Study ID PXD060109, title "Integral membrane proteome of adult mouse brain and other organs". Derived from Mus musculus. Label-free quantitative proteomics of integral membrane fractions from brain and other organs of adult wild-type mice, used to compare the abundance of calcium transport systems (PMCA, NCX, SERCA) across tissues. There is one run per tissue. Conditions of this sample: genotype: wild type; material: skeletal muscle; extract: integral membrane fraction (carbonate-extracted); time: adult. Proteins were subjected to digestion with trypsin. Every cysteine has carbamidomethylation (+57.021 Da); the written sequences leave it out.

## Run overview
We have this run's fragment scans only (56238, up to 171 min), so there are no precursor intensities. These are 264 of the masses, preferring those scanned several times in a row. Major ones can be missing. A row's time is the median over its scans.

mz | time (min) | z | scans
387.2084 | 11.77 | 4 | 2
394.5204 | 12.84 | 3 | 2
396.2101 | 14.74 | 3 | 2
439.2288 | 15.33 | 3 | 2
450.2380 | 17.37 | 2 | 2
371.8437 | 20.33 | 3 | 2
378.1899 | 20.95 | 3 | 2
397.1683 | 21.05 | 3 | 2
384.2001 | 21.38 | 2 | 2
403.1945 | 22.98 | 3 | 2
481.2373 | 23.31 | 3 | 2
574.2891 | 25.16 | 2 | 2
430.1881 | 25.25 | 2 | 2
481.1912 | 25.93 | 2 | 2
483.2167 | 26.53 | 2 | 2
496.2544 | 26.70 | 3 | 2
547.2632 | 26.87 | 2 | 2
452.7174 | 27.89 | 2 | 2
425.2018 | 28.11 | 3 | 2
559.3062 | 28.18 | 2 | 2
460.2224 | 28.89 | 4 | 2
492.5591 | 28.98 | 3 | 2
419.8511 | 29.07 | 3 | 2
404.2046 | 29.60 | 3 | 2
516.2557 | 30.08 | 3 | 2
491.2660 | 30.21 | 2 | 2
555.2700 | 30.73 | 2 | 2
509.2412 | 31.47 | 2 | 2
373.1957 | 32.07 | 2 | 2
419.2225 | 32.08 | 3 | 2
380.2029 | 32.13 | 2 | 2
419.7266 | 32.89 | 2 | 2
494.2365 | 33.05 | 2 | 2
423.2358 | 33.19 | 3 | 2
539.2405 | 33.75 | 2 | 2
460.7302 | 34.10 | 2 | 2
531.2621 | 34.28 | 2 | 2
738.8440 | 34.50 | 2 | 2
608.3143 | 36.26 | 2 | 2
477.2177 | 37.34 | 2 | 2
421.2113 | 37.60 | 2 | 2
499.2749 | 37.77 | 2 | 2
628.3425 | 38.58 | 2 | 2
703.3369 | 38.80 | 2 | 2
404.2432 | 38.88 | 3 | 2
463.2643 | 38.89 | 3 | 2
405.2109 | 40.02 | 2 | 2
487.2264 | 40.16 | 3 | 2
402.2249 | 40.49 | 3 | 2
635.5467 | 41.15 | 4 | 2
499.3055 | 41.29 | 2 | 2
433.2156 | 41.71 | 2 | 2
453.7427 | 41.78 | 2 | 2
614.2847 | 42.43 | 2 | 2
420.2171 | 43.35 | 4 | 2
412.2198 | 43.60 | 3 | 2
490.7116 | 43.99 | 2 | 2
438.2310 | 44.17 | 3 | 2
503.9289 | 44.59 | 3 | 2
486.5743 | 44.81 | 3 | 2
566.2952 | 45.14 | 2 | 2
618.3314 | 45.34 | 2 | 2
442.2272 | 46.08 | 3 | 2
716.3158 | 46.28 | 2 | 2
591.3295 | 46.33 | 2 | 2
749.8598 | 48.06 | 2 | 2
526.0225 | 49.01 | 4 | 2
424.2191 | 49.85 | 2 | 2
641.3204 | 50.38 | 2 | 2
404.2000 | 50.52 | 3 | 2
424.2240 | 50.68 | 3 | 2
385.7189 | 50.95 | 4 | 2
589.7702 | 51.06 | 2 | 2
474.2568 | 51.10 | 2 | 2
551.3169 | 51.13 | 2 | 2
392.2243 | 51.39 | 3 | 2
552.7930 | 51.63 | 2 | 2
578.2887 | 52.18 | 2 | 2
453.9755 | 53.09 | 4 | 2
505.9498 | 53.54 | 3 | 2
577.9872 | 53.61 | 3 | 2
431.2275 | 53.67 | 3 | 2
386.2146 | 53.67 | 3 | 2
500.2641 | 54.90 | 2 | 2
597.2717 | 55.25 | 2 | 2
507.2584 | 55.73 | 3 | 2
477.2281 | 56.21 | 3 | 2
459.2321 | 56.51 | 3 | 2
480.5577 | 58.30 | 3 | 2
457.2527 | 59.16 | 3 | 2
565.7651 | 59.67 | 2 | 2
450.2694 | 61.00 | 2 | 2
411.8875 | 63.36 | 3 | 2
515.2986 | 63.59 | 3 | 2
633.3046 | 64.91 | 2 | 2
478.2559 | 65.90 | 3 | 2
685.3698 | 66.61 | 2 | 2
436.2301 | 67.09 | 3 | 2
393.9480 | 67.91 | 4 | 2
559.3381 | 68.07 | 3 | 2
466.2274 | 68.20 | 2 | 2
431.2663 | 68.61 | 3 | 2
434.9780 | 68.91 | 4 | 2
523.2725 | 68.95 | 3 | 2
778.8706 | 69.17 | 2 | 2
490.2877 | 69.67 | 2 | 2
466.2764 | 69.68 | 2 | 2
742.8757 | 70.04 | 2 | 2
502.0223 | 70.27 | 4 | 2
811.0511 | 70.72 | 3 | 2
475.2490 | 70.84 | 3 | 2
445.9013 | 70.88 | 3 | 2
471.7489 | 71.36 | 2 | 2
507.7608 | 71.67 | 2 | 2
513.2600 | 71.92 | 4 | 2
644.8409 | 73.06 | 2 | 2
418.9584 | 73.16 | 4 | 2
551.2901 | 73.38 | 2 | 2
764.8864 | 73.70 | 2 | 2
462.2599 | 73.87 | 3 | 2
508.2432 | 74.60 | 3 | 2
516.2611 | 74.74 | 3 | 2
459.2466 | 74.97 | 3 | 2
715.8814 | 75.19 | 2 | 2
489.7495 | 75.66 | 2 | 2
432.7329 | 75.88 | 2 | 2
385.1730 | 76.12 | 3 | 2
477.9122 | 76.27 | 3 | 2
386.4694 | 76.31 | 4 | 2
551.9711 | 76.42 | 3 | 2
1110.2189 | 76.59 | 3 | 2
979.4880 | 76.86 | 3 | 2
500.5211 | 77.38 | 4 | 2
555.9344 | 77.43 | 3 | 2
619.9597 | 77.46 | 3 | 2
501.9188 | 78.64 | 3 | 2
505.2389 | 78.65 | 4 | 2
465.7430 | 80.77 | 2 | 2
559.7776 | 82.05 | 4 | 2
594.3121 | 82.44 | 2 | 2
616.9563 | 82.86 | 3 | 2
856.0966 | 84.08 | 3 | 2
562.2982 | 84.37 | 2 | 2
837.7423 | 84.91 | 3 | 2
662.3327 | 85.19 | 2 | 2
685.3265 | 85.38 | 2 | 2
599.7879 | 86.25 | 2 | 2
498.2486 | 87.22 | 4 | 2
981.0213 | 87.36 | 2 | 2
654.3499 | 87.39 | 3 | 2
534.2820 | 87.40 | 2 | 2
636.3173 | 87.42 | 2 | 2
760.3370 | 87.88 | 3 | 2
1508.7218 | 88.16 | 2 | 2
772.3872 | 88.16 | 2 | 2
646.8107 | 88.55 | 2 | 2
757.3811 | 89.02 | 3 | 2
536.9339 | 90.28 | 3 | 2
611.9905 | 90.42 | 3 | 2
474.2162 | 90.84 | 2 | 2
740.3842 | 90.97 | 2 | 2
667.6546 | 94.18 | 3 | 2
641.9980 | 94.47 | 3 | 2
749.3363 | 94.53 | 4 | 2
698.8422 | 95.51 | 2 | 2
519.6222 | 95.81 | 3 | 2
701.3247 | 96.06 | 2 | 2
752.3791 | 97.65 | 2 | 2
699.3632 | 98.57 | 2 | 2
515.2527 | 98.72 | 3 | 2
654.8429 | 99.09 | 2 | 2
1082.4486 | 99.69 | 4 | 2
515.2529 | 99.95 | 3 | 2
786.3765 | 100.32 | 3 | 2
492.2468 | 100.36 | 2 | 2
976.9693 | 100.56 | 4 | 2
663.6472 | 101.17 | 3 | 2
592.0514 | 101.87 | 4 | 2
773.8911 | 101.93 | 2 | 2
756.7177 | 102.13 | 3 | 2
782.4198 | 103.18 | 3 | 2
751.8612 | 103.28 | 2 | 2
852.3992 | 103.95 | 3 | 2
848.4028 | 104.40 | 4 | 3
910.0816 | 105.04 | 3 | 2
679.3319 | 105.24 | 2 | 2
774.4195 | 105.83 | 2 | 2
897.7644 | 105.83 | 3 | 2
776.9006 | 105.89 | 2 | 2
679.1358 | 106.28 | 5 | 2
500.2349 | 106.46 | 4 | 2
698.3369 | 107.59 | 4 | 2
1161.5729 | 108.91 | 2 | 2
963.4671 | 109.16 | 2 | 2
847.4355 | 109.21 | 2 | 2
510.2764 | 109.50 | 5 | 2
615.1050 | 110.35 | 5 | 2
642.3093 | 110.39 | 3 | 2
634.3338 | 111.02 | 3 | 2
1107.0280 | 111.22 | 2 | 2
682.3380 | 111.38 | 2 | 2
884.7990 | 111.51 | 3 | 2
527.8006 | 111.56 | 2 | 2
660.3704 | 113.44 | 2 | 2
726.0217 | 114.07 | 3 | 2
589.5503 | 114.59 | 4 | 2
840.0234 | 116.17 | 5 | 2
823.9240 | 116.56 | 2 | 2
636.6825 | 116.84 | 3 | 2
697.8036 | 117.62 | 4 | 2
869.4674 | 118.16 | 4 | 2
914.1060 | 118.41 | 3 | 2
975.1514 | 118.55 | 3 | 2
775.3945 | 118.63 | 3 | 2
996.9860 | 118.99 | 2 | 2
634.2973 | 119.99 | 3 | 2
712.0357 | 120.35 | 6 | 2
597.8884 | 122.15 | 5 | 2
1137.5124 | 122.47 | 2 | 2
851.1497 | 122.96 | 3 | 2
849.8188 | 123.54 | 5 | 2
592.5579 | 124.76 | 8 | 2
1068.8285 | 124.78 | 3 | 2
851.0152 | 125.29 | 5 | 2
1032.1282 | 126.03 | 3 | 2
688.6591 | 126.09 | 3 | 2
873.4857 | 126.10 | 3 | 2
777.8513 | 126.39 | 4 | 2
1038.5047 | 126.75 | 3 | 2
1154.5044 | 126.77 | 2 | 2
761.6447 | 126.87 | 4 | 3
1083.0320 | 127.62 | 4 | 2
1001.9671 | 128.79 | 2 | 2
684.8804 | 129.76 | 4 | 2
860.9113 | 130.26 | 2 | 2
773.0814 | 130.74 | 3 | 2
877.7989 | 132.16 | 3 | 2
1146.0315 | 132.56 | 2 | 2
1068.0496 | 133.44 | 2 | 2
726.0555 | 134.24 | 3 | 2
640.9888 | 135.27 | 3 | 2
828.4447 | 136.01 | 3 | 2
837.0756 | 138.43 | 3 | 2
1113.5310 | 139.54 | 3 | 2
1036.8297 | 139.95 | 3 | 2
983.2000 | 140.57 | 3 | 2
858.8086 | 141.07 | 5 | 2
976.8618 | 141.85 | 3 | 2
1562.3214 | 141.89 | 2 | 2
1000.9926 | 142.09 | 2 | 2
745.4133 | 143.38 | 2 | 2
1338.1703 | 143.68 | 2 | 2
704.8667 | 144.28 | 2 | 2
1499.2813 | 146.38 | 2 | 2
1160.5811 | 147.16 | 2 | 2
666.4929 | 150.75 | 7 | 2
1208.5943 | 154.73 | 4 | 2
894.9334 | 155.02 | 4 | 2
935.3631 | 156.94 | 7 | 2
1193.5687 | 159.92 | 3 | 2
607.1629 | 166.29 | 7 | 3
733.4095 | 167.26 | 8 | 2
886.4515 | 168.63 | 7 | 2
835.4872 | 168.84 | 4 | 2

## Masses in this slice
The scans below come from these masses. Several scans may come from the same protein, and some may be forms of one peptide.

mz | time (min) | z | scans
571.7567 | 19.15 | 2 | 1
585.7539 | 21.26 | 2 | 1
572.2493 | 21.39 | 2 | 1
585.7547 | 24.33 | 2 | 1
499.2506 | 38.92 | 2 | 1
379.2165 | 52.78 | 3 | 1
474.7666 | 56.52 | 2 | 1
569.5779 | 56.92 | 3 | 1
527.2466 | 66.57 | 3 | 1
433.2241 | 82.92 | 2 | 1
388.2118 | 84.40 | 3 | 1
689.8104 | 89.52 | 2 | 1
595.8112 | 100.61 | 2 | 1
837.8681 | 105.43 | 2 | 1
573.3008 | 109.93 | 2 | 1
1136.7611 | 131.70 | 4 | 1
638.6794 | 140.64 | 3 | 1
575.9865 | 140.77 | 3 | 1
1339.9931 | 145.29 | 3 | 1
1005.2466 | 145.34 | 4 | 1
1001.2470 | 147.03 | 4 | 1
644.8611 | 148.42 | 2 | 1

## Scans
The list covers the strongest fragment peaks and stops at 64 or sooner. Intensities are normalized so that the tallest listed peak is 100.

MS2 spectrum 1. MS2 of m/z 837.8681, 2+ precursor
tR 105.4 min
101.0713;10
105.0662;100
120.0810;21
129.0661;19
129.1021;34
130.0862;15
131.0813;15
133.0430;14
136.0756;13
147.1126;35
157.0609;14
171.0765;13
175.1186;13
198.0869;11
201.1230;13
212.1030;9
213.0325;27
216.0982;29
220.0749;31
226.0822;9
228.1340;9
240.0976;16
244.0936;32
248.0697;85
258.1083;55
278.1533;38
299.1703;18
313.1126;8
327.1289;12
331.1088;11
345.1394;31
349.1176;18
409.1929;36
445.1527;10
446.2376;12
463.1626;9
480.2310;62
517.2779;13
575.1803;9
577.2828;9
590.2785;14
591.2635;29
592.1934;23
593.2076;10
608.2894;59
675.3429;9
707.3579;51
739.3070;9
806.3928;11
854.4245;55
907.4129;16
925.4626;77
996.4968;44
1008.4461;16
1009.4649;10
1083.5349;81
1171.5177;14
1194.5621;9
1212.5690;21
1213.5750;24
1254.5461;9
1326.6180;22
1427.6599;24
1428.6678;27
First choice: SCTNESAAFVQAMMK (confidence 99%)
From: Carnitine O-palmitoyltransferase 1, muscle isoform (Cpt1b, Q924X2)
Annotated peaks: immonium Q at 101.0713, immonium F at 120.0810, y1-18 at 129.1021, y1-17 at 130.0862, immonium C(cam) at 133.0430, y1 at 147.1126, internal TN-18 at 198.0869, internal TN at 216.0982, a2 at 220.0749, internal NE-18 at 226.0822, internal VQ at 228.1340, internal NE at 244.0936, b2 at 248.0697, y2 at 278.1533, internal VQA at 299.1703, internal TNE-18 at 327.1289, b3-18 at 331.1088, internal TNE at 345.1394, b3 at 349.1176, y3 at 409.1929, b4-18 at 445.1527, internal AFVQ at 446.2376, b4 at 463.1626, y4 at 480.2310, b5-17 at 575.1803, y5-17 at 591.2635, y5 at 608.2894, y6 at 707.3579, y7 at 854.4245, y8 at 925.4626, y9 at 996.4968, y10 at 1083.5349, y11-18 at 1194.5621, y11 at 1212.5690, y11 iso1 at 1213.5750, y12 at 1326.6180, y13 at 1427.6599, y13 iso1 at 1428.6678

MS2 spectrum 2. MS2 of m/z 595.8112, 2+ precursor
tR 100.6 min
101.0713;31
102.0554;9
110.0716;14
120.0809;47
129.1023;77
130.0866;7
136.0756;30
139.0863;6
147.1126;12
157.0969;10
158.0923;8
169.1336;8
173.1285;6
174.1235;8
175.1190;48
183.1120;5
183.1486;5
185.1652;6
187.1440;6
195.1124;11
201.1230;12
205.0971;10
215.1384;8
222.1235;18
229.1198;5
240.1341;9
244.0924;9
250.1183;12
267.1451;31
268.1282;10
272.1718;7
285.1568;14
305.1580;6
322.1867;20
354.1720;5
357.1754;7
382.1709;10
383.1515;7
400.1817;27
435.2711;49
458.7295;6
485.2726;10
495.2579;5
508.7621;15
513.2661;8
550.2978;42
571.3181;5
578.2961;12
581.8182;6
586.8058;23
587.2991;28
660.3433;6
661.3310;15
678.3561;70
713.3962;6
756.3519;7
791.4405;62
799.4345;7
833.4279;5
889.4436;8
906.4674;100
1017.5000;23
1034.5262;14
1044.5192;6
First choice: (fo)-KQDLQDLFR (confidence 90%)
From: Carnitine O-palmitoyltransferase 1, muscle isoform (Cpt1b, Q924X2)
Annotated peaks: immonium Q at 101.0713, immonium F at 120.0809, a1 at 129.1023, b1 at 157.0969, y1-17 at 158.0923, y1 at 175.1190, internal DL-28 at 201.1230, internal DL at 229.1198, internal QD at 244.0924, b2-18 at 267.1451, b2-17 at 268.1282, b2 at 285.1568, y2-17 at 305.1580, y2 at 322.1867, internal QDL at 357.1754, b3-18 at 382.1709, b3-17 at 383.1515, b3 at 400.1817, y3 at 435.2711, a4 at 485.2726, b4-18 at 495.2579, b4 at 513.2661, y4 at 550.2978, precursor-18^2 at 586.8058, precursor-17^2 at 587.2991, y5-18 at 660.3433, y5-17 at 661.3310, y5 at 678.3561, b6 at 756.3519, y6 at 791.4405, y7-17 at 889.4436, y7 at 906.4674, y8-17 at 1017.5000, y8 at 1034.5262

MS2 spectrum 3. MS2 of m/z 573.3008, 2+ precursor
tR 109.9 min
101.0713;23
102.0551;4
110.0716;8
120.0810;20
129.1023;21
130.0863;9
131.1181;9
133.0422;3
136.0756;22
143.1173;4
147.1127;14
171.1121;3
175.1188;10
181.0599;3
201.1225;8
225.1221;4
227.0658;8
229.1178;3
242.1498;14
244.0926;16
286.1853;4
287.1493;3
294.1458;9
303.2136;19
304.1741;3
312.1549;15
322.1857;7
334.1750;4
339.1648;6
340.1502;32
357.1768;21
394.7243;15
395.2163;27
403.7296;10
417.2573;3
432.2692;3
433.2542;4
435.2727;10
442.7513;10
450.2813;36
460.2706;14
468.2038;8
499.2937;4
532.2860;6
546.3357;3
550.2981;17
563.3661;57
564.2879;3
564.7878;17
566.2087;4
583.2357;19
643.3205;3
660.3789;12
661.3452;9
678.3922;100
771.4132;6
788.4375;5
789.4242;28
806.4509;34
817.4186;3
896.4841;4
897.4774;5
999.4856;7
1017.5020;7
First choice: (pyro)-QDLQDLFRK (confidence 99%)
From: Carnitine O-palmitoyltransferase 1, muscle isoform (Cpt1b, Q924X2)
Annotated peaks: immonium Q at 101.0713, immonium F at 120.0810, y1-18 at 129.1023, y1-17 at 130.0863, y1 at 147.1127, internal DL-28 at 201.1225, b2 at 227.0658, internal DL at 229.1178, internal LQ at 242.1498, internal QD at 244.0926, y2-17 at 286.1853, y2 at 303.2136, internal FR at 304.1741, a3 at 312.1549, b3 at 340.1502, internal DLQ at 357.1768, y6-18^2 at 394.7243, y6-17^2 at 395.2163, y6^2 at 403.7296, internal LFR at 417.2573, y3-18 at 432.2692, y3-17 at 433.2542, y3 at 450.2813, y7^2 at 460.2706, b4 at 468.2038, internal DLFR at 532.2860, y4-17 at 546.3357, y4 at 563.3661, precursor-17^2 at 564.7878, b5-17 at 566.2087, b5 at 583.2357, y5-18 at 660.3789, y5 at 678.3922, y6-18 at 788.4375, y6-17 at 789.4242, y6 at 806.4509, b8 at 999.4856

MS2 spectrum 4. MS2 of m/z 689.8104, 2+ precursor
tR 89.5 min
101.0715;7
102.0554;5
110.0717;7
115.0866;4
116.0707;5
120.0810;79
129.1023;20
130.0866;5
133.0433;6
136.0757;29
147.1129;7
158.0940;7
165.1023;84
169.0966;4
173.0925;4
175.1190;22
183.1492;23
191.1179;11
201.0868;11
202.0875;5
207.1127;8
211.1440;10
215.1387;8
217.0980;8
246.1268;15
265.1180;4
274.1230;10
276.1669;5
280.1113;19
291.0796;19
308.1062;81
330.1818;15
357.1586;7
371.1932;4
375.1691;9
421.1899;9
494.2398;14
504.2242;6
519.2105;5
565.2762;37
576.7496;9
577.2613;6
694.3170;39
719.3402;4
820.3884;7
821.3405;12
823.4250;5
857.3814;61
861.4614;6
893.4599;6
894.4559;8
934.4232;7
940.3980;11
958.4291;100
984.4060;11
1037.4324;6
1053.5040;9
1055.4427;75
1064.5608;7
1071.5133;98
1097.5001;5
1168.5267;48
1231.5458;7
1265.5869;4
First choice: FCLTYEASMTR (confidence 99%)
From: Carnitine O-palmitoyltransferase 1, muscle isoform (Cpt1b, Q924X2) (or a close relative)
Annotated peaks: immonium E at 102.0554, immonium F at 120.0810, immonium C(cam) at 133.0433, immonium Y at 136.0757, y1-17 at 158.0940, internal EA-28 at 173.0925, y1 at 175.1190, internal EA at 201.0868, internal LT at 215.1387, internal CL-28 at 246.1268, internal TY at 265.1180, internal CL at 274.1230, y2 at 276.1669, a2 at 280.1113, b2 at 308.1062, internal CLT-18 at 357.1586, internal CLT at 375.1691, b3 at 421.1899, y4 at 494.2398, b4-18 at 504.2242, y5 at 565.2762, y6 at 694.3170, y7 at 857.3814, y8 at 958.4291, y9-18 at 1053.5040, y9 at 1071.5133, y10 at 1231.5458

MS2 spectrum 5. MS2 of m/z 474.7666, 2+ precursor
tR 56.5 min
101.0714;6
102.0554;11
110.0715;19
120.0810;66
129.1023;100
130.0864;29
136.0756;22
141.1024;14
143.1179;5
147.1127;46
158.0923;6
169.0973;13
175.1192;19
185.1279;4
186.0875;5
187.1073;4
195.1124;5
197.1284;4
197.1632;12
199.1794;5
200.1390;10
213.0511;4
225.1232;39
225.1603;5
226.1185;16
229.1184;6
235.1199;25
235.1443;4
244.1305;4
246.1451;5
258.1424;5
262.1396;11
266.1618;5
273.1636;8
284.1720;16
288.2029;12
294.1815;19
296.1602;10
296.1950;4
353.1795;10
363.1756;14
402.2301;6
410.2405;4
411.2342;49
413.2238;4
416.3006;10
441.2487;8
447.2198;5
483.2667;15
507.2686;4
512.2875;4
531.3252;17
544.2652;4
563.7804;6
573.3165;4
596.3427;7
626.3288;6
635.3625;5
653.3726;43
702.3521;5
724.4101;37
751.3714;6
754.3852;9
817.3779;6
First choice: (fo)-VPAGLAQHK (confidence 85%)
From: Decorin (Dcn, P28654)
Annotated peaks: immonium Q at 101.0714, immonium H at 110.0715, y1-18 at 129.1023, y1-17 at 130.0864, y1 at 147.1127, a2 at 197.1284, b2 at 225.1232, internal PAG at 226.1185, y2-18 at 266.1618, y2 at 284.1720, b3 at 296.1602, b4 at 353.1795, internal PAGLA at 410.2405, y8^2 at 411.2342, y4 at 483.2667, y6 at 653.3726, y7 at 724.4101

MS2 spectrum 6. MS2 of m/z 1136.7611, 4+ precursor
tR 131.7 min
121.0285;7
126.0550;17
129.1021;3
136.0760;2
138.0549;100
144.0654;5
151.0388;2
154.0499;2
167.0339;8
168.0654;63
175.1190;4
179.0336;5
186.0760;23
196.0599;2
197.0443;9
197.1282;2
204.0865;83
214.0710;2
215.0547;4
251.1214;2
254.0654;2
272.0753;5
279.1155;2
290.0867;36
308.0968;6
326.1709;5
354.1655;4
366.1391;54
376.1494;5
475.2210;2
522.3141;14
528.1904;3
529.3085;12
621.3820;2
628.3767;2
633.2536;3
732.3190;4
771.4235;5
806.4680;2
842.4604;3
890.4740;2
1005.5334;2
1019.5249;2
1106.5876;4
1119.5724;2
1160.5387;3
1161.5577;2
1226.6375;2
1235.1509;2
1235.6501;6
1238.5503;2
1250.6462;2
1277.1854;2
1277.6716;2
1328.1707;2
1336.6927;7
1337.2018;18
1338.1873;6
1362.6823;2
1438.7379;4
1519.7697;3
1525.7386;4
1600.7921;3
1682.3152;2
First choice: none found

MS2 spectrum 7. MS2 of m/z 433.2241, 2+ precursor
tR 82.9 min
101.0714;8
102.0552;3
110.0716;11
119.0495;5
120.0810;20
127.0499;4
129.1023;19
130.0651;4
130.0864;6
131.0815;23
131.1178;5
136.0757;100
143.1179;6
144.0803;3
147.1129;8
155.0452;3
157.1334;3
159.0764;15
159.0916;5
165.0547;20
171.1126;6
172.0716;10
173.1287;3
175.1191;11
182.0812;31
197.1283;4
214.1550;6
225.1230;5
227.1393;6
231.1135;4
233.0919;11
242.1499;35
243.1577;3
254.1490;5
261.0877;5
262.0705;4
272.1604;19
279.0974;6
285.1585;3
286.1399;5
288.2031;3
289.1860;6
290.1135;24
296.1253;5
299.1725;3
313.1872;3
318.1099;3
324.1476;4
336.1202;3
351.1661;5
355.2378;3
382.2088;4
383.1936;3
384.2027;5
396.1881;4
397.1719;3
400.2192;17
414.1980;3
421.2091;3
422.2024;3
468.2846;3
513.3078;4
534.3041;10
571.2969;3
First choice: SAIQLGNY (confidence 99%)
From: Decorin (Dcn, P28654)
Annotated peaks: immonium Q at 101.0714, a2 at 131.0815, immonium Y at 136.0757, internal LG-28 at 143.1179, b2 at 159.0764, internal LG at 171.1126, internal GN at 172.0716, y1 at 182.0812, internal IQ-28 at 214.1550, internal IQ at 242.1499, b3-18 at 254.1490, b3 at 272.1604, y2-17 at 279.0974, internal LGN at 285.1585, y2 at 296.1253, internal QLG at 299.1725, internal AIQ at 313.1872, y3-17 at 336.1202, b4-18 at 382.2088, b4-17 at 383.1936, b4 at 400.2192, b5 at 513.3078

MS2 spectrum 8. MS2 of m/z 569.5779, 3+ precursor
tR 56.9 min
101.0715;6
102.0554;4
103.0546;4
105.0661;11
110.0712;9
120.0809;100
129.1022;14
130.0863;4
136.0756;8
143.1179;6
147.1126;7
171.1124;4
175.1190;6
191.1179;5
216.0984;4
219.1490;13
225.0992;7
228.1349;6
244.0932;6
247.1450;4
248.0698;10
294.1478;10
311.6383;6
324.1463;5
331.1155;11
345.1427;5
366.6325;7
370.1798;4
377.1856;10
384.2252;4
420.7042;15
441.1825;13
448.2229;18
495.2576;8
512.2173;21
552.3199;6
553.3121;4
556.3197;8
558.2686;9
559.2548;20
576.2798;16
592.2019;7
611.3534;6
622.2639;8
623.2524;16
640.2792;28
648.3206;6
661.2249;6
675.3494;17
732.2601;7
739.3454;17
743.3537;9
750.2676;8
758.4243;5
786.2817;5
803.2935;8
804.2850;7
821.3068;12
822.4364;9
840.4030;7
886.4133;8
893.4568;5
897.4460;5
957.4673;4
Relative to scan 1, the neutral mass is about 31.99 Da heavier. Recurring here: scan 1's b2 and y1. Shifted by that mass: scan 1's y3 to 441.1825, y4 to 512.2173, y5 to 640.2792, y6 to 739.3454, y7 to 886.4133.
First choice: SCTNESAAFVQAM(ox)M(ox)K (confidence 99%)
From: Carnitine O-palmitoyltransferase 1, muscle isoform (Cpt1b, Q924X2)
Annotated peaks: immonium Q at 101.0715, immonium E at 102.0554, immonium F at 120.0809, y1-18 at 129.1022, y1-17 at 130.0863, y1 at 147.1126, internal TN at 216.0984, internal FV-28 at 219.1490, internal VQ at 228.1349, internal NE at 244.0932, internal FV at 247.1450, b2 at 248.0698, y2 at 294.1478, internal TNE at 345.1427, y6^2 at 370.1798, y3-64 at 377.1856, y3 at 441.1825, y4-64 at 448.2229, y4 at 512.2173, y10^2 at 558.2686, y5-64 at 576.2798, b5 at 592.2019, y5-17 at 623.2524, y5 at 640.2792, b6-18 at 661.2249, y6-64 at 675.3494, b7-18 at 732.2601, y6 at 739.3454, b7 at 750.2676, b8-18 at 803.2935, b8-17 at 804.2850, b8 at 821.3068, y7 at 886.4133, y8-64 at 893.4568

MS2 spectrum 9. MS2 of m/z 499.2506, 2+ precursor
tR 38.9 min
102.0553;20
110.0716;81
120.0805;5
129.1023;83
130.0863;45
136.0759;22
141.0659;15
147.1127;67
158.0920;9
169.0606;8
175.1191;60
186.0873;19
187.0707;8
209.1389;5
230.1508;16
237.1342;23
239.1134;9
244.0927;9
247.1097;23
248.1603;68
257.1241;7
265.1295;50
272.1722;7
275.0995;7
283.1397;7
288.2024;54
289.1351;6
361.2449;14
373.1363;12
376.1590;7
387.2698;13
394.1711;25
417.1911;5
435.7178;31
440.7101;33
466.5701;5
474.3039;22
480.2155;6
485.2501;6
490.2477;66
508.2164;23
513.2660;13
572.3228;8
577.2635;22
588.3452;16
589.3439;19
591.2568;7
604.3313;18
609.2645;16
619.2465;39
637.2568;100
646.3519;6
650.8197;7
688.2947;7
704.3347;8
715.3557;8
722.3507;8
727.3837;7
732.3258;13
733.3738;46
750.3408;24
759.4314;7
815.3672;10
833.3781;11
First choice: (fo)-VHENEITK (confidence 90%)
From: Decorin (Dcn, P28654)
Annotated peaks: immonium E at 102.0553, immonium H at 110.0716, y1-18 at 129.1023, y1-17 at 130.0863, y1 at 147.1127, y2-18 at 230.1508, a2 at 237.1342, internal EN at 244.0927, y2 at 248.1603, b2 at 265.1295, y3 at 361.2449, internal ENE at 373.1363, b3-18 at 376.1590, b3 at 394.1711, b7-18^2 at 417.1911, y7^2 at 435.7178, precursor-18^2 at 490.2477, b4 at 508.2164, y5 at 604.3313, a5 at 609.2645, b5-18 at 619.2465, b5 at 637.2568, y6-18 at 715.3557, a6 at 722.3507, b6-18 at 732.3258, y6 at 733.3738, b6 at 750.3408, b7-18 at 833.3781

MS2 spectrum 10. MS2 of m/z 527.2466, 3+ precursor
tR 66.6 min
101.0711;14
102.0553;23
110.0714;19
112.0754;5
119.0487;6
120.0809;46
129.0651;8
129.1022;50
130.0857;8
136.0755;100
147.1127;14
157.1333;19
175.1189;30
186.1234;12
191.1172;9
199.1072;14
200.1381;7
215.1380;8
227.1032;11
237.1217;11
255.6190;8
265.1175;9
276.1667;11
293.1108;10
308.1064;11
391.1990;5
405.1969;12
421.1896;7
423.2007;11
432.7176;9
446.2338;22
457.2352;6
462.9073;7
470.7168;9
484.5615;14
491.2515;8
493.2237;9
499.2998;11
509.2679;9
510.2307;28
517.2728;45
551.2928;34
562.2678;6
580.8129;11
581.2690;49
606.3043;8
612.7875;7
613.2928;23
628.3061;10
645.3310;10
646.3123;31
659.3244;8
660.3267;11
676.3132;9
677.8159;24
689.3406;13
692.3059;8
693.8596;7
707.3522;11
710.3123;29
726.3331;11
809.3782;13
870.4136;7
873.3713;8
First choice: GKFCLTYEASM(ox)TR (confidence 99%)
From: Carnitine O-palmitoyltransferase 1, muscle isoform (Cpt1b, Q924X2) (or a close relative)
Annotated peaks: immonium E at 102.0553, immonium F at 120.0809, immonium Y at 136.0755, y1 at 175.1189, b2 at 186.1234, y4^2 at 255.6190, y2 at 276.1667, internal FCL at 421.1896, y3 at 423.2007, y4-64 at 446.2338, b4 at 493.2237, y4 at 510.2307, y5-64 at 517.2728, y5 at 581.2690, b5 at 606.3043, y6-64 at 646.3123, b6-18 at 689.3406, y6-18 at 692.3059, b6 at 707.3522, y6 at 710.3123, y7-64 at 809.3782, b7 at 870.4136, y7 at 873.3713

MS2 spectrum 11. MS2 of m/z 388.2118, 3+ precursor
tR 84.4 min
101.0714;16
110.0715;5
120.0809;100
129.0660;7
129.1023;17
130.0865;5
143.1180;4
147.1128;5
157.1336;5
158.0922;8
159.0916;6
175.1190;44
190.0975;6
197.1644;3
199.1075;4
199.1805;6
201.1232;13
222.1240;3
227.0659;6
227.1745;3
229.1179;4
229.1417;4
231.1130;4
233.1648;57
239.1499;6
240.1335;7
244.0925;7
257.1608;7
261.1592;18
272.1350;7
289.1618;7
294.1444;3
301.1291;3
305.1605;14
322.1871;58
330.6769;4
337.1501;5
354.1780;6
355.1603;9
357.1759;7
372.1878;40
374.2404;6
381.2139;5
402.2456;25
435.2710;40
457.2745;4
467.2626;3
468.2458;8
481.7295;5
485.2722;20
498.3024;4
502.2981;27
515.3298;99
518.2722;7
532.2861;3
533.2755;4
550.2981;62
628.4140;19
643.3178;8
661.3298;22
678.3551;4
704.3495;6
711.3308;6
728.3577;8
Compared with scan 2, the neutral mass is about 27.99 Da lighter. Shared peaks include scan 2's y1, y2, y3, y4 and y5. Moved by the same mass: that scan's b2 to 257.1608, b3 to 372.1878, b4 to 485.2722, b6 to 728.3577.
First choice: KQDLQDLFR (confidence 99%)
From: Carnitine O-palmitoyltransferase 1, muscle isoform (Cpt1b, Q924X2)
Annotated peaks: immonium Q at 101.0714, b2-18^2 at 120.0809, y1-17 at 158.0922, y1 at 175.1190, internal DL-28 at 201.1232, internal DL at 229.1179, internal LF-28 at 233.1648, b2-18 at 239.1499, b2-17 at 240.1335, internal QD at 244.0925, b2 at 257.1608, internal LF at 261.1592, y2-17 at 305.1605, y2 at 322.1871, y5-18^2 at 330.6769, b3-18 at 354.1780, b3-17 at 355.1603, internal QDL at 357.1759, b3 at 372.1878, y3 at 435.2710, a4 at 457.2745, b4-18 at 467.2626, b4-17 at 468.2458, b4 at 485.2722, y4-18 at 532.2861, y4-17 at 533.2755, y4 at 550.2981, y5-17 at 661.3298, y5 at 678.3551, b6-17 at 711.3308, b6 at 728.3577

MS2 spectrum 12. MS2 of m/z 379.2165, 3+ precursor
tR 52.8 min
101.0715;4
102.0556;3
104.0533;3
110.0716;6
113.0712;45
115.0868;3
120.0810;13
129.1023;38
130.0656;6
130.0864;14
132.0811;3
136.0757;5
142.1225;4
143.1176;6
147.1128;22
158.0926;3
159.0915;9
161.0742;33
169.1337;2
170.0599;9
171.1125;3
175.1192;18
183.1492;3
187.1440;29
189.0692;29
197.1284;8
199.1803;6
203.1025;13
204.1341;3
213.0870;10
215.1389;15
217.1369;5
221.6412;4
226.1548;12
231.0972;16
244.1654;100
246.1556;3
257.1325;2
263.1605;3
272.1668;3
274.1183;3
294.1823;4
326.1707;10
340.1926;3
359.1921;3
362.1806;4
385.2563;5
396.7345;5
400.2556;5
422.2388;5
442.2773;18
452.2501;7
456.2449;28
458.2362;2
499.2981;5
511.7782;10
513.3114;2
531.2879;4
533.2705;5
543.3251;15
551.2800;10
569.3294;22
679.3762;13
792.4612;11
First choice: ITEIKEGAFK (confidence 99%)
From: Decorin (Dcn, P28654)
Annotated peaks: immonium E at 102.0556, immonium F at 120.0810, y1-18 at 129.1023, y1-17 at 130.0864, y1 at 147.1128, a2 at 187.1440, b2-18 at 197.1284, b2 at 215.1389, y2 at 294.1823, b3-18 at 326.1707, y6^2 at 340.1926, y7^2 at 396.7345, y4 at 422.2388, y8-18^2 at 452.2501, y9^2 at 511.7782, y5-18 at 533.2705, y5 at 551.2800, y6 at 679.3762, y7 at 792.4612

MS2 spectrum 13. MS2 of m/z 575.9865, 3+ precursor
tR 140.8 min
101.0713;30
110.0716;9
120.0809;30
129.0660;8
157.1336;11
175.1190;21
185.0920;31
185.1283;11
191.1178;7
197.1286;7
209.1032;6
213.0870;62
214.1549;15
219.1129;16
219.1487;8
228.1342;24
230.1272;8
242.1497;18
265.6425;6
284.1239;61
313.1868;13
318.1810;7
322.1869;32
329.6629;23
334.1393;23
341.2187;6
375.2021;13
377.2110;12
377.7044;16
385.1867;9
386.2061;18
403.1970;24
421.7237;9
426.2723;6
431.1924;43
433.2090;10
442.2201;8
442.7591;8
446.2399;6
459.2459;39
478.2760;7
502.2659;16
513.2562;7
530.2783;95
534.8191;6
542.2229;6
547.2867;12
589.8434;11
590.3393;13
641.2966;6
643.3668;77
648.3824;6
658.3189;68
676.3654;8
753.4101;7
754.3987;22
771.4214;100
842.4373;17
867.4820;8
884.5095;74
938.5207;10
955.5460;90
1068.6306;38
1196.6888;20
First choice: PDAFVQIALQLAHFR (confidence 99%)
From: Carnitine O-palmitoyltransferase 1, muscle isoform (Cpt1b, Q924X2)
Annotated peaks: immonium Q at 101.0713, immonium H at 110.0716, immonium F at 120.0809, internal IA-28 at 157.1336, y1 at 175.1190, a2 at 185.0920, internal IA at 185.1283, internal AF-28 at 191.1178, internal AH at 209.1032, b2 at 213.0870, internal QI-28 at 214.1549, internal AF at 219.1129, internal VQ at 228.1342, y3^2 at 230.1272, internal QI at 242.1497, y4^2 at 265.6425, b3 at 284.1239, internal QIA at 313.1868, internal AFV at 318.1810, y2 at 322.1869, internal DAF at 334.1393, internal VQI at 341.2187, internal FVQ at 375.2021, y6-17^2 at 377.7044, a4 at 403.1970, internal QIAL at 426.2723, b4 at 431.1924, internal DAFV at 433.2090, y3-17 at 442.2201, y7^2 at 442.7591, internal AFVQ at 446.2399, y3 at 459.2459, y8^2 at 478.2760, y4-17 at 513.2562, y4 at 530.2783, y9^2 at 534.8191, y10-17^2 at 590.3393, b6-17 at 641.2966, y5 at 643.3668, y11^2 at 648.3824, b6 at 658.3189, y6-17 at 754.3987, y6 at 771.4214, b8 at 842.4373, y7-17 at 867.4820, y7 at 884.5095, y8-17 at 938.5207, y8 at 955.5460, y9 at 1068.6306

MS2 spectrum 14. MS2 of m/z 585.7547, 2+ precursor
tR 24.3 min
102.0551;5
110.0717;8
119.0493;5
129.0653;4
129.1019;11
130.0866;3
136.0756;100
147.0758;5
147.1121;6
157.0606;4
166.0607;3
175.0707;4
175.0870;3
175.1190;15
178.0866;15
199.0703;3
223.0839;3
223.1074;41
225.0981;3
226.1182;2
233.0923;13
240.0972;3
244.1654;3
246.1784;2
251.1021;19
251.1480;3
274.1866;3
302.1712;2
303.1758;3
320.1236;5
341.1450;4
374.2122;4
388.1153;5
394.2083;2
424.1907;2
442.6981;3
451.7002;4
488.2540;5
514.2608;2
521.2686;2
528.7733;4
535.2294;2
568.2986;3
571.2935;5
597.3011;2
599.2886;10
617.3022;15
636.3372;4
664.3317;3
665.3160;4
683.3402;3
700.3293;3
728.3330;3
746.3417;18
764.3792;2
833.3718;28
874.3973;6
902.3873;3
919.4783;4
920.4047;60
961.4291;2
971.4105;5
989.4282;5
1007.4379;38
First choice: YSSSET(fo)NAQR (confidence 90%)
From: Carnitine O-palmitoyltransferase 1, muscle isoform (Cpt1b, Q924X2)
Annotated peaks: immonium E at 102.0551, immonium Y at 136.0756, internal SS-28 at 147.0758, internal SS-18 at 157.0606, internal SS at 175.0707, y1 at 175.1190, a2 at 223.1074, b2-18 at 233.0923, b2 at 251.1021, y2 at 303.1758, b3-18 at 320.1236, y3 at 374.2122, y8-18^2 at 451.7002, y4 at 488.2540, y5-18 at 599.2886, y5 at 617.3022, y6-18 at 728.3330, y6 at 746.3417, y7 at 833.3718, y8-18 at 902.3873, y8 at 920.4047, y9-18 at 989.4282, y9 at 1007.4379

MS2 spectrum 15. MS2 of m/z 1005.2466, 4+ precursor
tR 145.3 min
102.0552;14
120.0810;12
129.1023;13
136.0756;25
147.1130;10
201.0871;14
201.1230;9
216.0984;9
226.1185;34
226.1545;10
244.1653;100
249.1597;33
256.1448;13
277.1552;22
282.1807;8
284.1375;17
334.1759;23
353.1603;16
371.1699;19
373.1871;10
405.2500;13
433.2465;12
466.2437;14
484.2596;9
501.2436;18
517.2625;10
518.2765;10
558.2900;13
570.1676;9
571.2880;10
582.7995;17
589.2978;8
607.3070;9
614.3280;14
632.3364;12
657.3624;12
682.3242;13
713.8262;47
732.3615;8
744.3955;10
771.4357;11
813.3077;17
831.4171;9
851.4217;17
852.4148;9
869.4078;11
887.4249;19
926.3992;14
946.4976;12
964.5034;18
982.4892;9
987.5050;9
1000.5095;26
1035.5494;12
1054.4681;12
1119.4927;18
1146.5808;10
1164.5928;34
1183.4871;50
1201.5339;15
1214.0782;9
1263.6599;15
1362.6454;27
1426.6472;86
First choice: YLGVSSPFLAEVLSEPWSLSTSQIPQFQICM(ox)FDPK (confidence 90%)
From: Carnitine O-palmitoyltransferase 1, muscle isoform (Cpt1b, Q924X2)
Annotated peaks: immonium E at 102.0552, immonium F at 120.0810, y1-18 at 129.1023, immonium Y at 136.0756, y1 at 147.1130, internal AE at 201.0871, internal LS at 201.1230, internal SQ at 216.0984, internal PQ at 226.1185, y2-18 at 226.1545, y2 at 244.1653, a2 at 249.1597, internal PW-28 at 256.1448, b2 at 277.1552, internal PW at 284.1375, b3 at 334.1759, internal PWS-18 at 353.1603, internal PWS at 371.1699, internal PQF at 373.1871, a4 at 405.2500, b4 at 433.2465, internal PQFQ at 501.2436, internal PFLAE at 558.2900, internal CM(ox)FD at 570.1676, internal PWSLS at 571.2880, b6-18 at 589.2978, b6 at 607.3070, internal PQFQI at 614.3280, internal PFLAEV at 657.3624, y11^2 at 713.8262, b8 at 851.4217, y14-17^2 at 869.4078, b9-18 at 946.4976, b9 at 964.5034, b10 at 1035.5494, y8 at 1054.4681, b11-18 at 1146.5808, b11 at 1164.5928, y9 at 1201.5339, b12 at 1263.6599, y11-64 at 1362.6454, y11 at 1426.6472

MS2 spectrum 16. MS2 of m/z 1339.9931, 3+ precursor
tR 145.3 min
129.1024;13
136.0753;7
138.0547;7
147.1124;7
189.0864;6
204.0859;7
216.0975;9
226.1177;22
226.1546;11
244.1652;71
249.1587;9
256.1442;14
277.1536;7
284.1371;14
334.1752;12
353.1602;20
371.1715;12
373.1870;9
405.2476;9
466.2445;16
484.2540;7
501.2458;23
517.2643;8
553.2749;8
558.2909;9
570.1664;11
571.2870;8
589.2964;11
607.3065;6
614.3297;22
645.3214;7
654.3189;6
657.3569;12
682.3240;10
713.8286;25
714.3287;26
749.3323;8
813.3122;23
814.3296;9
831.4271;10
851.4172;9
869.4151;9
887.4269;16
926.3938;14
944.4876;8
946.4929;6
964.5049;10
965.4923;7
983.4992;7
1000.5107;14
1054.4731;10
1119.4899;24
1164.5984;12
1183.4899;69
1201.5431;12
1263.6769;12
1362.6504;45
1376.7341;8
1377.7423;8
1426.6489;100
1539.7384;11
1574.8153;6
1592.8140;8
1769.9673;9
The same neutral mass as scan 15, in a different charge state and at about the same time. Recurring here: scan 15's b11, b12, y1, y2, y8, y9, y11 and y11^2.
First choice: YLGVSSPFLAEVLSEPWSLSTSQIPQFQICM(ox)FDPK (confidence 99%)
From: Carnitine O-palmitoyltransferase 1, muscle isoform (Cpt1b, Q924X2)
Annotated peaks: y1-18 at 129.1024, immonium Y at 136.0753, y1 at 147.1124, internal ST at 189.0864, internal SQ at 216.0975, internal PQ at 226.1177, y2-18 at 226.1546, y2 at 244.1652, a2 at 249.1587, internal PW-28 at 256.1442, b2 at 277.1536, internal PW at 284.1371, b3 at 334.1752, internal PWS-18 at 353.1602, internal PWS at 371.1715, internal PQF at 373.1870, internal PWSL at 484.2540, internal PQFQ at 501.2458, internal PFLAE at 558.2909, internal CM(ox)FD at 570.1664, internal PWSLS at 571.2870, b6-18 at 589.2964, b6 at 607.3065, internal PQFQI at 614.3297, internal PFLAEV at 657.3569, y11^2 at 713.8286, y11^2 iso1 at 714.3287, y6 at 813.3122, b8 at 851.4172, y14-17^2 at 869.4151, y7 at 926.3938, b9-18 at 946.4929, b9 at 964.5049, y8 at 1054.4731, b11 at 1164.5984, y9 at 1201.5431, b12 at 1263.6769, y11-64 at 1362.6504, b13 at 1376.7341, b13 iso1 at 1377.7423, y11 at 1426.6489, y12 at 1539.7384, b15-18 at 1574.8153, b15 at 1592.8140

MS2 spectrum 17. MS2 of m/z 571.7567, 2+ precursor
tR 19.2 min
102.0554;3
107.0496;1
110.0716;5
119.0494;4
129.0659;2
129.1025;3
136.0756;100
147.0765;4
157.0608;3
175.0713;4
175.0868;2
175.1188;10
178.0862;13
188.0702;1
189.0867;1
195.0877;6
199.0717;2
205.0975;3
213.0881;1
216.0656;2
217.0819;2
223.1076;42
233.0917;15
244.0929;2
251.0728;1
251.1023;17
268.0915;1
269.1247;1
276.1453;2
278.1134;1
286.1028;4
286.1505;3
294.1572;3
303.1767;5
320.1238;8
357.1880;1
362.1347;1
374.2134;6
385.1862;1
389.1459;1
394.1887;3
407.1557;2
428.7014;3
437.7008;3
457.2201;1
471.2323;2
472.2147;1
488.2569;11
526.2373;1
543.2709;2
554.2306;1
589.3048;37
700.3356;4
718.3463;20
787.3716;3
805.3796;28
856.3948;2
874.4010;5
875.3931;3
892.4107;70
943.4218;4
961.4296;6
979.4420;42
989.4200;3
Against scan 14, this peptide measures about 28.00 Da lighter. The peaks in common include that scan's b2, y1, y2, y3 and y4. Shifted by that mass: that scan's y5 to 589.3048, y6 to 718.3463, y7 to 805.3796, y8 to 892.4107, y9 to 979.4420.
First choice: YSSSETNAQR (confidence 99%)
From: Carnitine O-palmitoyltransferase 1, muscle isoform (Cpt1b, Q924X2)
Annotated peaks: immonium E at 102.0554, immonium Y at 136.0756, internal SS-28 at 147.0765, internal SS-18 at 157.0608, internal SS at 175.0713, y1 at 175.1188, internal SE-28 at 189.0867, internal SE-18 at 199.0717, internal SE at 217.0819, a2 at 223.1076, b2-18 at 233.0917, b2 at 251.1023, y2-17 at 286.1505, y2 at 303.1767, b3-18 at 320.1238, y3-17 at 357.1880, y3 at 374.2134, y7-18^2 at 394.1887, b4-18 at 407.1557, y8-18^2 at 437.7008, y4-17 at 471.2323, y4 at 488.2569, y5 at 589.3048, y6-18 at 700.3356, y6 at 718.3463, y7-18 at 787.3716, y7 at 805.3796, y8-18 at 874.4010, y8 at 892.4107, y9-18 at 961.4296, y9 at 979.4420

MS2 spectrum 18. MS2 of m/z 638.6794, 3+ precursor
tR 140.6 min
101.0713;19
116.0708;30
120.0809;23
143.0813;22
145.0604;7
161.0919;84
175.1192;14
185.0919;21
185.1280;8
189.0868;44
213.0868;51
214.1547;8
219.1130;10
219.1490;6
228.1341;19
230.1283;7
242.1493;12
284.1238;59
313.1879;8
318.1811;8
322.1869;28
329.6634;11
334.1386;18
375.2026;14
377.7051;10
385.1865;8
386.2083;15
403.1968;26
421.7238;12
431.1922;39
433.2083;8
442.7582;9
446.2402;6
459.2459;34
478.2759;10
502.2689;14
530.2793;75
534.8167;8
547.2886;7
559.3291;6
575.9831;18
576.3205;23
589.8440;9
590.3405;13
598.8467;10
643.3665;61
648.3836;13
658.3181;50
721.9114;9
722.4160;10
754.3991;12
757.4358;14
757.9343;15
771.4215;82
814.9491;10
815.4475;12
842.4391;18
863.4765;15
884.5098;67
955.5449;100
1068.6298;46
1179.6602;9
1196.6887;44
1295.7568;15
Against scan 13, this peptide measures about 188.08 Da heavier. The peaks in common include scan 13's y6, y7, y7^2, y8, y8^2, y9, y9^2 and y11^2.
First choice: TSPDAFVQIALQLAHFR (confidence 99%)
From: Carnitine O-palmitoyltransferase 1, muscle isoform (Cpt1b, Q924X2)
Annotated peaks: immonium Q at 101.0713, immonium F at 120.0809, a2 at 161.0919, y1 at 175.1192, internal SP at 185.0919, internal IA at 185.1280, b2 at 189.0868, internal PD at 213.0868, internal QI-28 at 214.1547, internal AF at 219.1130, internal VQ at 228.1341, y3^2 at 230.1283, internal QI at 242.1493, internal PDA at 284.1238, internal QIA at 313.1879, internal AFV at 318.1811, y2 at 322.1869, internal DAF at 334.1386, internal FVQ at 375.2026, y6-17^2 at 377.7051, internal PDAF at 431.1922, internal DAFV at 433.2083, y7^2 at 442.7582, internal AFVQ at 446.2402, y3 at 459.2459, y8^2 at 478.2759, y4 at 530.2793, y9^2 at 534.8167, y15^3 at 575.9831, y15^3 iso1 at 576.3205, y10-17^2 at 590.3405, y10^2 at 598.8467, y5 at 643.3665, y11^2 at 648.3836, internal PDAFVQ at 658.3181, y12^2 at 721.9114, y12^2 iso1 at 722.4160, y6-17 at 754.3991, y13^2 at 757.4358, y13^2 iso1 at 757.9343, y6 at 771.4215, y14^2 at 814.9491, y14^2 iso1 at 815.4475, y15^2 at 863.4765, y7 at 884.5098, y8 at 955.5449, y9 at 1068.6298, y10-17 at 1179.6602, y10 at 1196.6887, y11 at 1295.7568

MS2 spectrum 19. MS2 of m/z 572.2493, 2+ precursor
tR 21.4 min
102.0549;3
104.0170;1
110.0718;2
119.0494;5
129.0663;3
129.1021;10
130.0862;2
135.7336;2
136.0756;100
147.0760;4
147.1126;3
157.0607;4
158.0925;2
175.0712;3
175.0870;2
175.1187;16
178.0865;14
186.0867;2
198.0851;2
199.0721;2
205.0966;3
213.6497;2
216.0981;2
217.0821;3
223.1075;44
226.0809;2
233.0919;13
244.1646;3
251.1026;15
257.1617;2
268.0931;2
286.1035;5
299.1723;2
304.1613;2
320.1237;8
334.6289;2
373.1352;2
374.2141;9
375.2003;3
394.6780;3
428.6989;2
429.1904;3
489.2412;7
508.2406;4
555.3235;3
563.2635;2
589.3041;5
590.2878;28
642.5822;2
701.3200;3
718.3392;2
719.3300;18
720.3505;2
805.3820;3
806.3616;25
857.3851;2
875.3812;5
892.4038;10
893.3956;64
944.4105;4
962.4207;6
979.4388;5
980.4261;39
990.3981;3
First choice: YSSSETN(deam)AQR (confidence 50%); else YSSSETNAQ(deam)R (confidence 50%)
From: Carnitine O-palmitoyltransferase 1, muscle isoform (Cpt1b, Q924X2)
Annotated peaks under the best match: immonium E at 102.0549, immonium Y at 136.0756, internal SS-28 at 147.0760, internal SS-18 at 157.0607, y1-17 at 158.0925, internal SS at 175.0712, y1 at 175.1187, internal SE-18 at 199.0721, internal SE at 217.0821, a2 at 223.1075, b2-18 at 233.0919, b2 at 251.1026, b3-18 at 320.1237, y3 at 374.2141, y7-18^2 at 394.6780, y4 at 489.2412, y5 at 590.2878, y6-18 at 701.3200, y6 at 719.3300, y7 at 806.3616, y8-18 at 875.3812, y8 at 893.3956, y9-18 at 962.4207, y9 at 980.4261

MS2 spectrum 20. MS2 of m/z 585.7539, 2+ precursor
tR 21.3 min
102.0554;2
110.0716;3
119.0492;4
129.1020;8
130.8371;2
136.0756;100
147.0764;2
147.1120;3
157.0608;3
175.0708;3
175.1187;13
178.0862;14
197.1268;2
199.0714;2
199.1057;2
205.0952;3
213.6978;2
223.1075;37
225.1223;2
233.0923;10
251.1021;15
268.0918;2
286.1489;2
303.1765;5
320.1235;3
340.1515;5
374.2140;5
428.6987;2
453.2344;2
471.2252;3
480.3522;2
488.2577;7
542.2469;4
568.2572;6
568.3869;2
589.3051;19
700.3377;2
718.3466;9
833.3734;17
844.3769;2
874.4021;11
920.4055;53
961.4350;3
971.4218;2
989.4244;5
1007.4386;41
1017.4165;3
Same precursor as scan 14, but 3 min earlier. A modification may sit on another residue here, which would move the fragments between the two sites. Shared peaks include that scan's b2, y1, y2, y3, y4, y7, y8 and y9.
First choice: YSSS(fo)ETNAQR (confidence 90%)
From: Carnitine O-palmitoyltransferase 1, muscle isoform (Cpt1b, Q924X2)
Annotated peaks: immonium E at 102.0554, immonium Y at 136.0756, internal SS-28 at 147.0764, internal SS-18 at 157.0608, internal SS at 175.0708, y1 at 175.1187, a2 at 223.1075, b2-18 at 233.0923, b2 at 251.1021, y2-17 at 286.1489, y2 at 303.1765, b3-18 at 320.1235, y3 at 374.2140, y4-17 at 471.2252, y4 at 488.2577, y5 at 589.3051, y6-18 at 700.3377, y6 at 718.3466, y7 at 833.3734, y8 at 920.4055, y9-18 at 989.4244, y9 at 1007.4386

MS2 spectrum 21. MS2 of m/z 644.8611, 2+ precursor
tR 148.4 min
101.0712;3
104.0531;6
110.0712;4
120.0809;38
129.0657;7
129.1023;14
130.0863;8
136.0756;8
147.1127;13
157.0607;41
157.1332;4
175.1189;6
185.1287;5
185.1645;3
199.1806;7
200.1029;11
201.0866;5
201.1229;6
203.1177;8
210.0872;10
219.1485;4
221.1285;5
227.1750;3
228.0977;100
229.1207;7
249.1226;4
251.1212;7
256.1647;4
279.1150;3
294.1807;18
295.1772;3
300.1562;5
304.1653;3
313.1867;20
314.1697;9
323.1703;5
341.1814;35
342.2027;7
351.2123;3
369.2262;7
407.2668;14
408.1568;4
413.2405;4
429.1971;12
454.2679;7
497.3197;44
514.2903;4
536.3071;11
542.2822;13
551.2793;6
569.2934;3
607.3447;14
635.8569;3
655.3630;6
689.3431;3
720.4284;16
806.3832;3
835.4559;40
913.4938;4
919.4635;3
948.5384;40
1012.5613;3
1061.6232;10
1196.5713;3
First choice: (fo)-QALLDIAELFK (confidence 90%)
From: Carnitine O-palmitoyltransferase 1, muscle isoform (Cpt1b, Q924X2)
Annotated peaks: immonium Q at 101.0712, immonium F at 120.0809, a1 at 129.0657, y1-18 at 129.1023, y1-17 at 130.0863, y1 at 147.1127, b1 at 157.0607, internal AL-28 at 157.1332, internal AL at 185.1287, internal LL-28 at 199.1806, a2 at 200.1029, internal AE at 201.0866, b2-18 at 210.0872, internal LL at 227.1750, b2 at 228.0977, y2 at 294.1807, internal DIA at 300.1562, a3 at 313.1867, internal IAE at 314.1697, b3-18 at 323.1703, b3 at 341.1814, internal LLD at 342.2027, y3 at 407.2668, internal ALLD at 413.2405, internal DIAE at 429.1971, b4 at 454.2679, y4 at 536.3071, b5-18 at 551.2793, b5 at 569.2934, y5 at 607.3447, precursor-18^2 at 635.8569, y6 at 720.4284, y7 at 835.4559, y8 at 948.5384, y9 at 1061.6232

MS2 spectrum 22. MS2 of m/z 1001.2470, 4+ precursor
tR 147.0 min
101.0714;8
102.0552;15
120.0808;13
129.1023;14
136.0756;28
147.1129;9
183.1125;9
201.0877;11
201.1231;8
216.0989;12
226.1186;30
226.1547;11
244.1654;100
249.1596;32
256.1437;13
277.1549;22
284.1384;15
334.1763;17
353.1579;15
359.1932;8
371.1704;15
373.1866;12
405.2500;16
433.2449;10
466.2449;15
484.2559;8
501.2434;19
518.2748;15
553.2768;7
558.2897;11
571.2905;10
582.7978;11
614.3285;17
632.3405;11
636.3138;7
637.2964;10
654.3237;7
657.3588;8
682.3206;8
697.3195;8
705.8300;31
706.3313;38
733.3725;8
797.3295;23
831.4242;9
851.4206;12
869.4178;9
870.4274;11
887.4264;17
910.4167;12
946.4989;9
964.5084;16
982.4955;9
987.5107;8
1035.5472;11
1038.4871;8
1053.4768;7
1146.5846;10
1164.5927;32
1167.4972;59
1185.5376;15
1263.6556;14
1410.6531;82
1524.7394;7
Against scan 15, the neutral mass is about 16.00 Da lighter. Shared peaks include that scan's b4, b8, b9, b10, b11, b12, y1 and y2. Shifted by that mass, divided by the ion's charge: scan 15's y8 to 1038.4871, y9 to 1185.5376, y11 to 1410.6531, y11^2 to 705.8300.
First choice: YLGVSSPFLAEVLSEPWSLSTSQIPQFQICMFDPK (confidence 99%)
From: Carnitine O-palmitoyltransferase 1, muscle isoform (Cpt1b, Q924X2)
Annotated peaks: immonium Q at 101.0714, immonium E at 102.0552, immonium F at 120.0808, y1-18 at 129.1023, immonium Y at 136.0756, y1 at 147.1129, internal LS-18 at 183.1125, internal AE at 201.0877, internal LS at 201.1231, internal SQ at 216.0989, internal PQ at 226.1186, y2-18 at 226.1547, y2 at 244.1654, a2 at 249.1596, internal PW-28 at 256.1437, b2 at 277.1549, internal PW at 284.1384, b3 at 334.1763, internal PWS-18 at 353.1579, y3 at 359.1932, internal PWS at 371.1704, internal PQF at 373.1866, a4 at 405.2500, b4 at 433.2449, internal PWSL at 484.2559, internal PQFQ at 501.2434, internal PFLAE at 558.2897, internal PWSLS at 571.2905, internal PQFQI at 614.3285, y5 at 637.2964, internal PFLAEV at 657.3588, y11-17^2 at 697.3195, y11^2 at 705.8300, y11^2 iso1 at 706.3313, y6 at 797.3295, b8 at 851.4206, y7 at 910.4167, b9-18 at 946.4989, b9 at 964.5084, b10 at 1035.5472, y8 at 1038.4871, b11-18 at 1146.5846, b11 at 1164.5927, y9 at 1185.5376, b12 at 1263.6556, y11 at 1410.6531

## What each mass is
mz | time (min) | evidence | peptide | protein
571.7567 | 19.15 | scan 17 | YSSSETNAQR | Cpt1b
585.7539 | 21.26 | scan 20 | YSSS(fo)ETNAQR | Cpt1b
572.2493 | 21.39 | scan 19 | YSSSETN(deam)AQR (site uncertain) | Cpt1b
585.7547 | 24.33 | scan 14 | YSSSET(fo)NAQR | Cpt1b
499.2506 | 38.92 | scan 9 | (fo)-VHENEITK | Dcn
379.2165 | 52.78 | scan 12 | ITEIKEGAFK | Dcn
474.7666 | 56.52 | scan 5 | (fo)-VPAGLAQHK | Dcn
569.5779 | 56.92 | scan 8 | SCTNESAAFVQAM(ox)M(ox)K | Cpt1b
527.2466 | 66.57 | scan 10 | GKFCLTYEASM(ox)TR | Cpt1b (or a close relative)
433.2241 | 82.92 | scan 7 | SAIQLGNY | Dcn
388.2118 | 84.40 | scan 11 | KQDLQDLFR | Cpt1b
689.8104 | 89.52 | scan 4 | FCLTYEASMTR | Cpt1b (or a close relative)
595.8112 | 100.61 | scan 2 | (fo)-KQDLQDLFR | Cpt1b
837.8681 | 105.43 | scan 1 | SCTNESAAFVQAMMK | Cpt1b
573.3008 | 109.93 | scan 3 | (pyro)-QDLQDLFRK | Cpt1b
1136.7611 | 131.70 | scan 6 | unlabelled | -
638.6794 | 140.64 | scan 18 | TSPDAFVQIALQLAHFR | Cpt1b
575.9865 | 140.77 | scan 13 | PDAFVQIALQLAHFR | Cpt1b
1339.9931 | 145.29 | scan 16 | YLGVSSPFLAEVLSEPWSLSTSQIPQFQICM(ox)FDPK | Cpt1b
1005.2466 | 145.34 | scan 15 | YLGVSSPFLAEVLSEPWSLSTSQIPQFQICM(ox)FDPK | Cpt1b
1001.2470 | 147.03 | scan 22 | YLGVSSPFLAEVLSEPWSLSTSQIPQFQICMFDPK | Cpt1b
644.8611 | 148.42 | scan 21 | (fo)-QALLDIAELFK | Cpt1b

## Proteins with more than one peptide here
- Scans 1, 2, 3, 4, 8, 10, 11, 13, 14, 15, 16, 17, 18, 19, 20, 21 and 22: 10 peptides of Carnitine O-palmitoyltransferase 1, muscle isoform (Cpt1b, Q924X2). These scans cover residues 564-580, 583-595, 607-621, 626-635, 666-700, 740-749 and 756-766 of its 772 residues. 2 of the peptides could also come from a close relative.
- Scans 5, 7, 9 and 12: 4 peptides of Decorin (Dcn, P28654). These scans cover residues 88-97, 152-159, 279-287 and 346-353 of its 354 residues.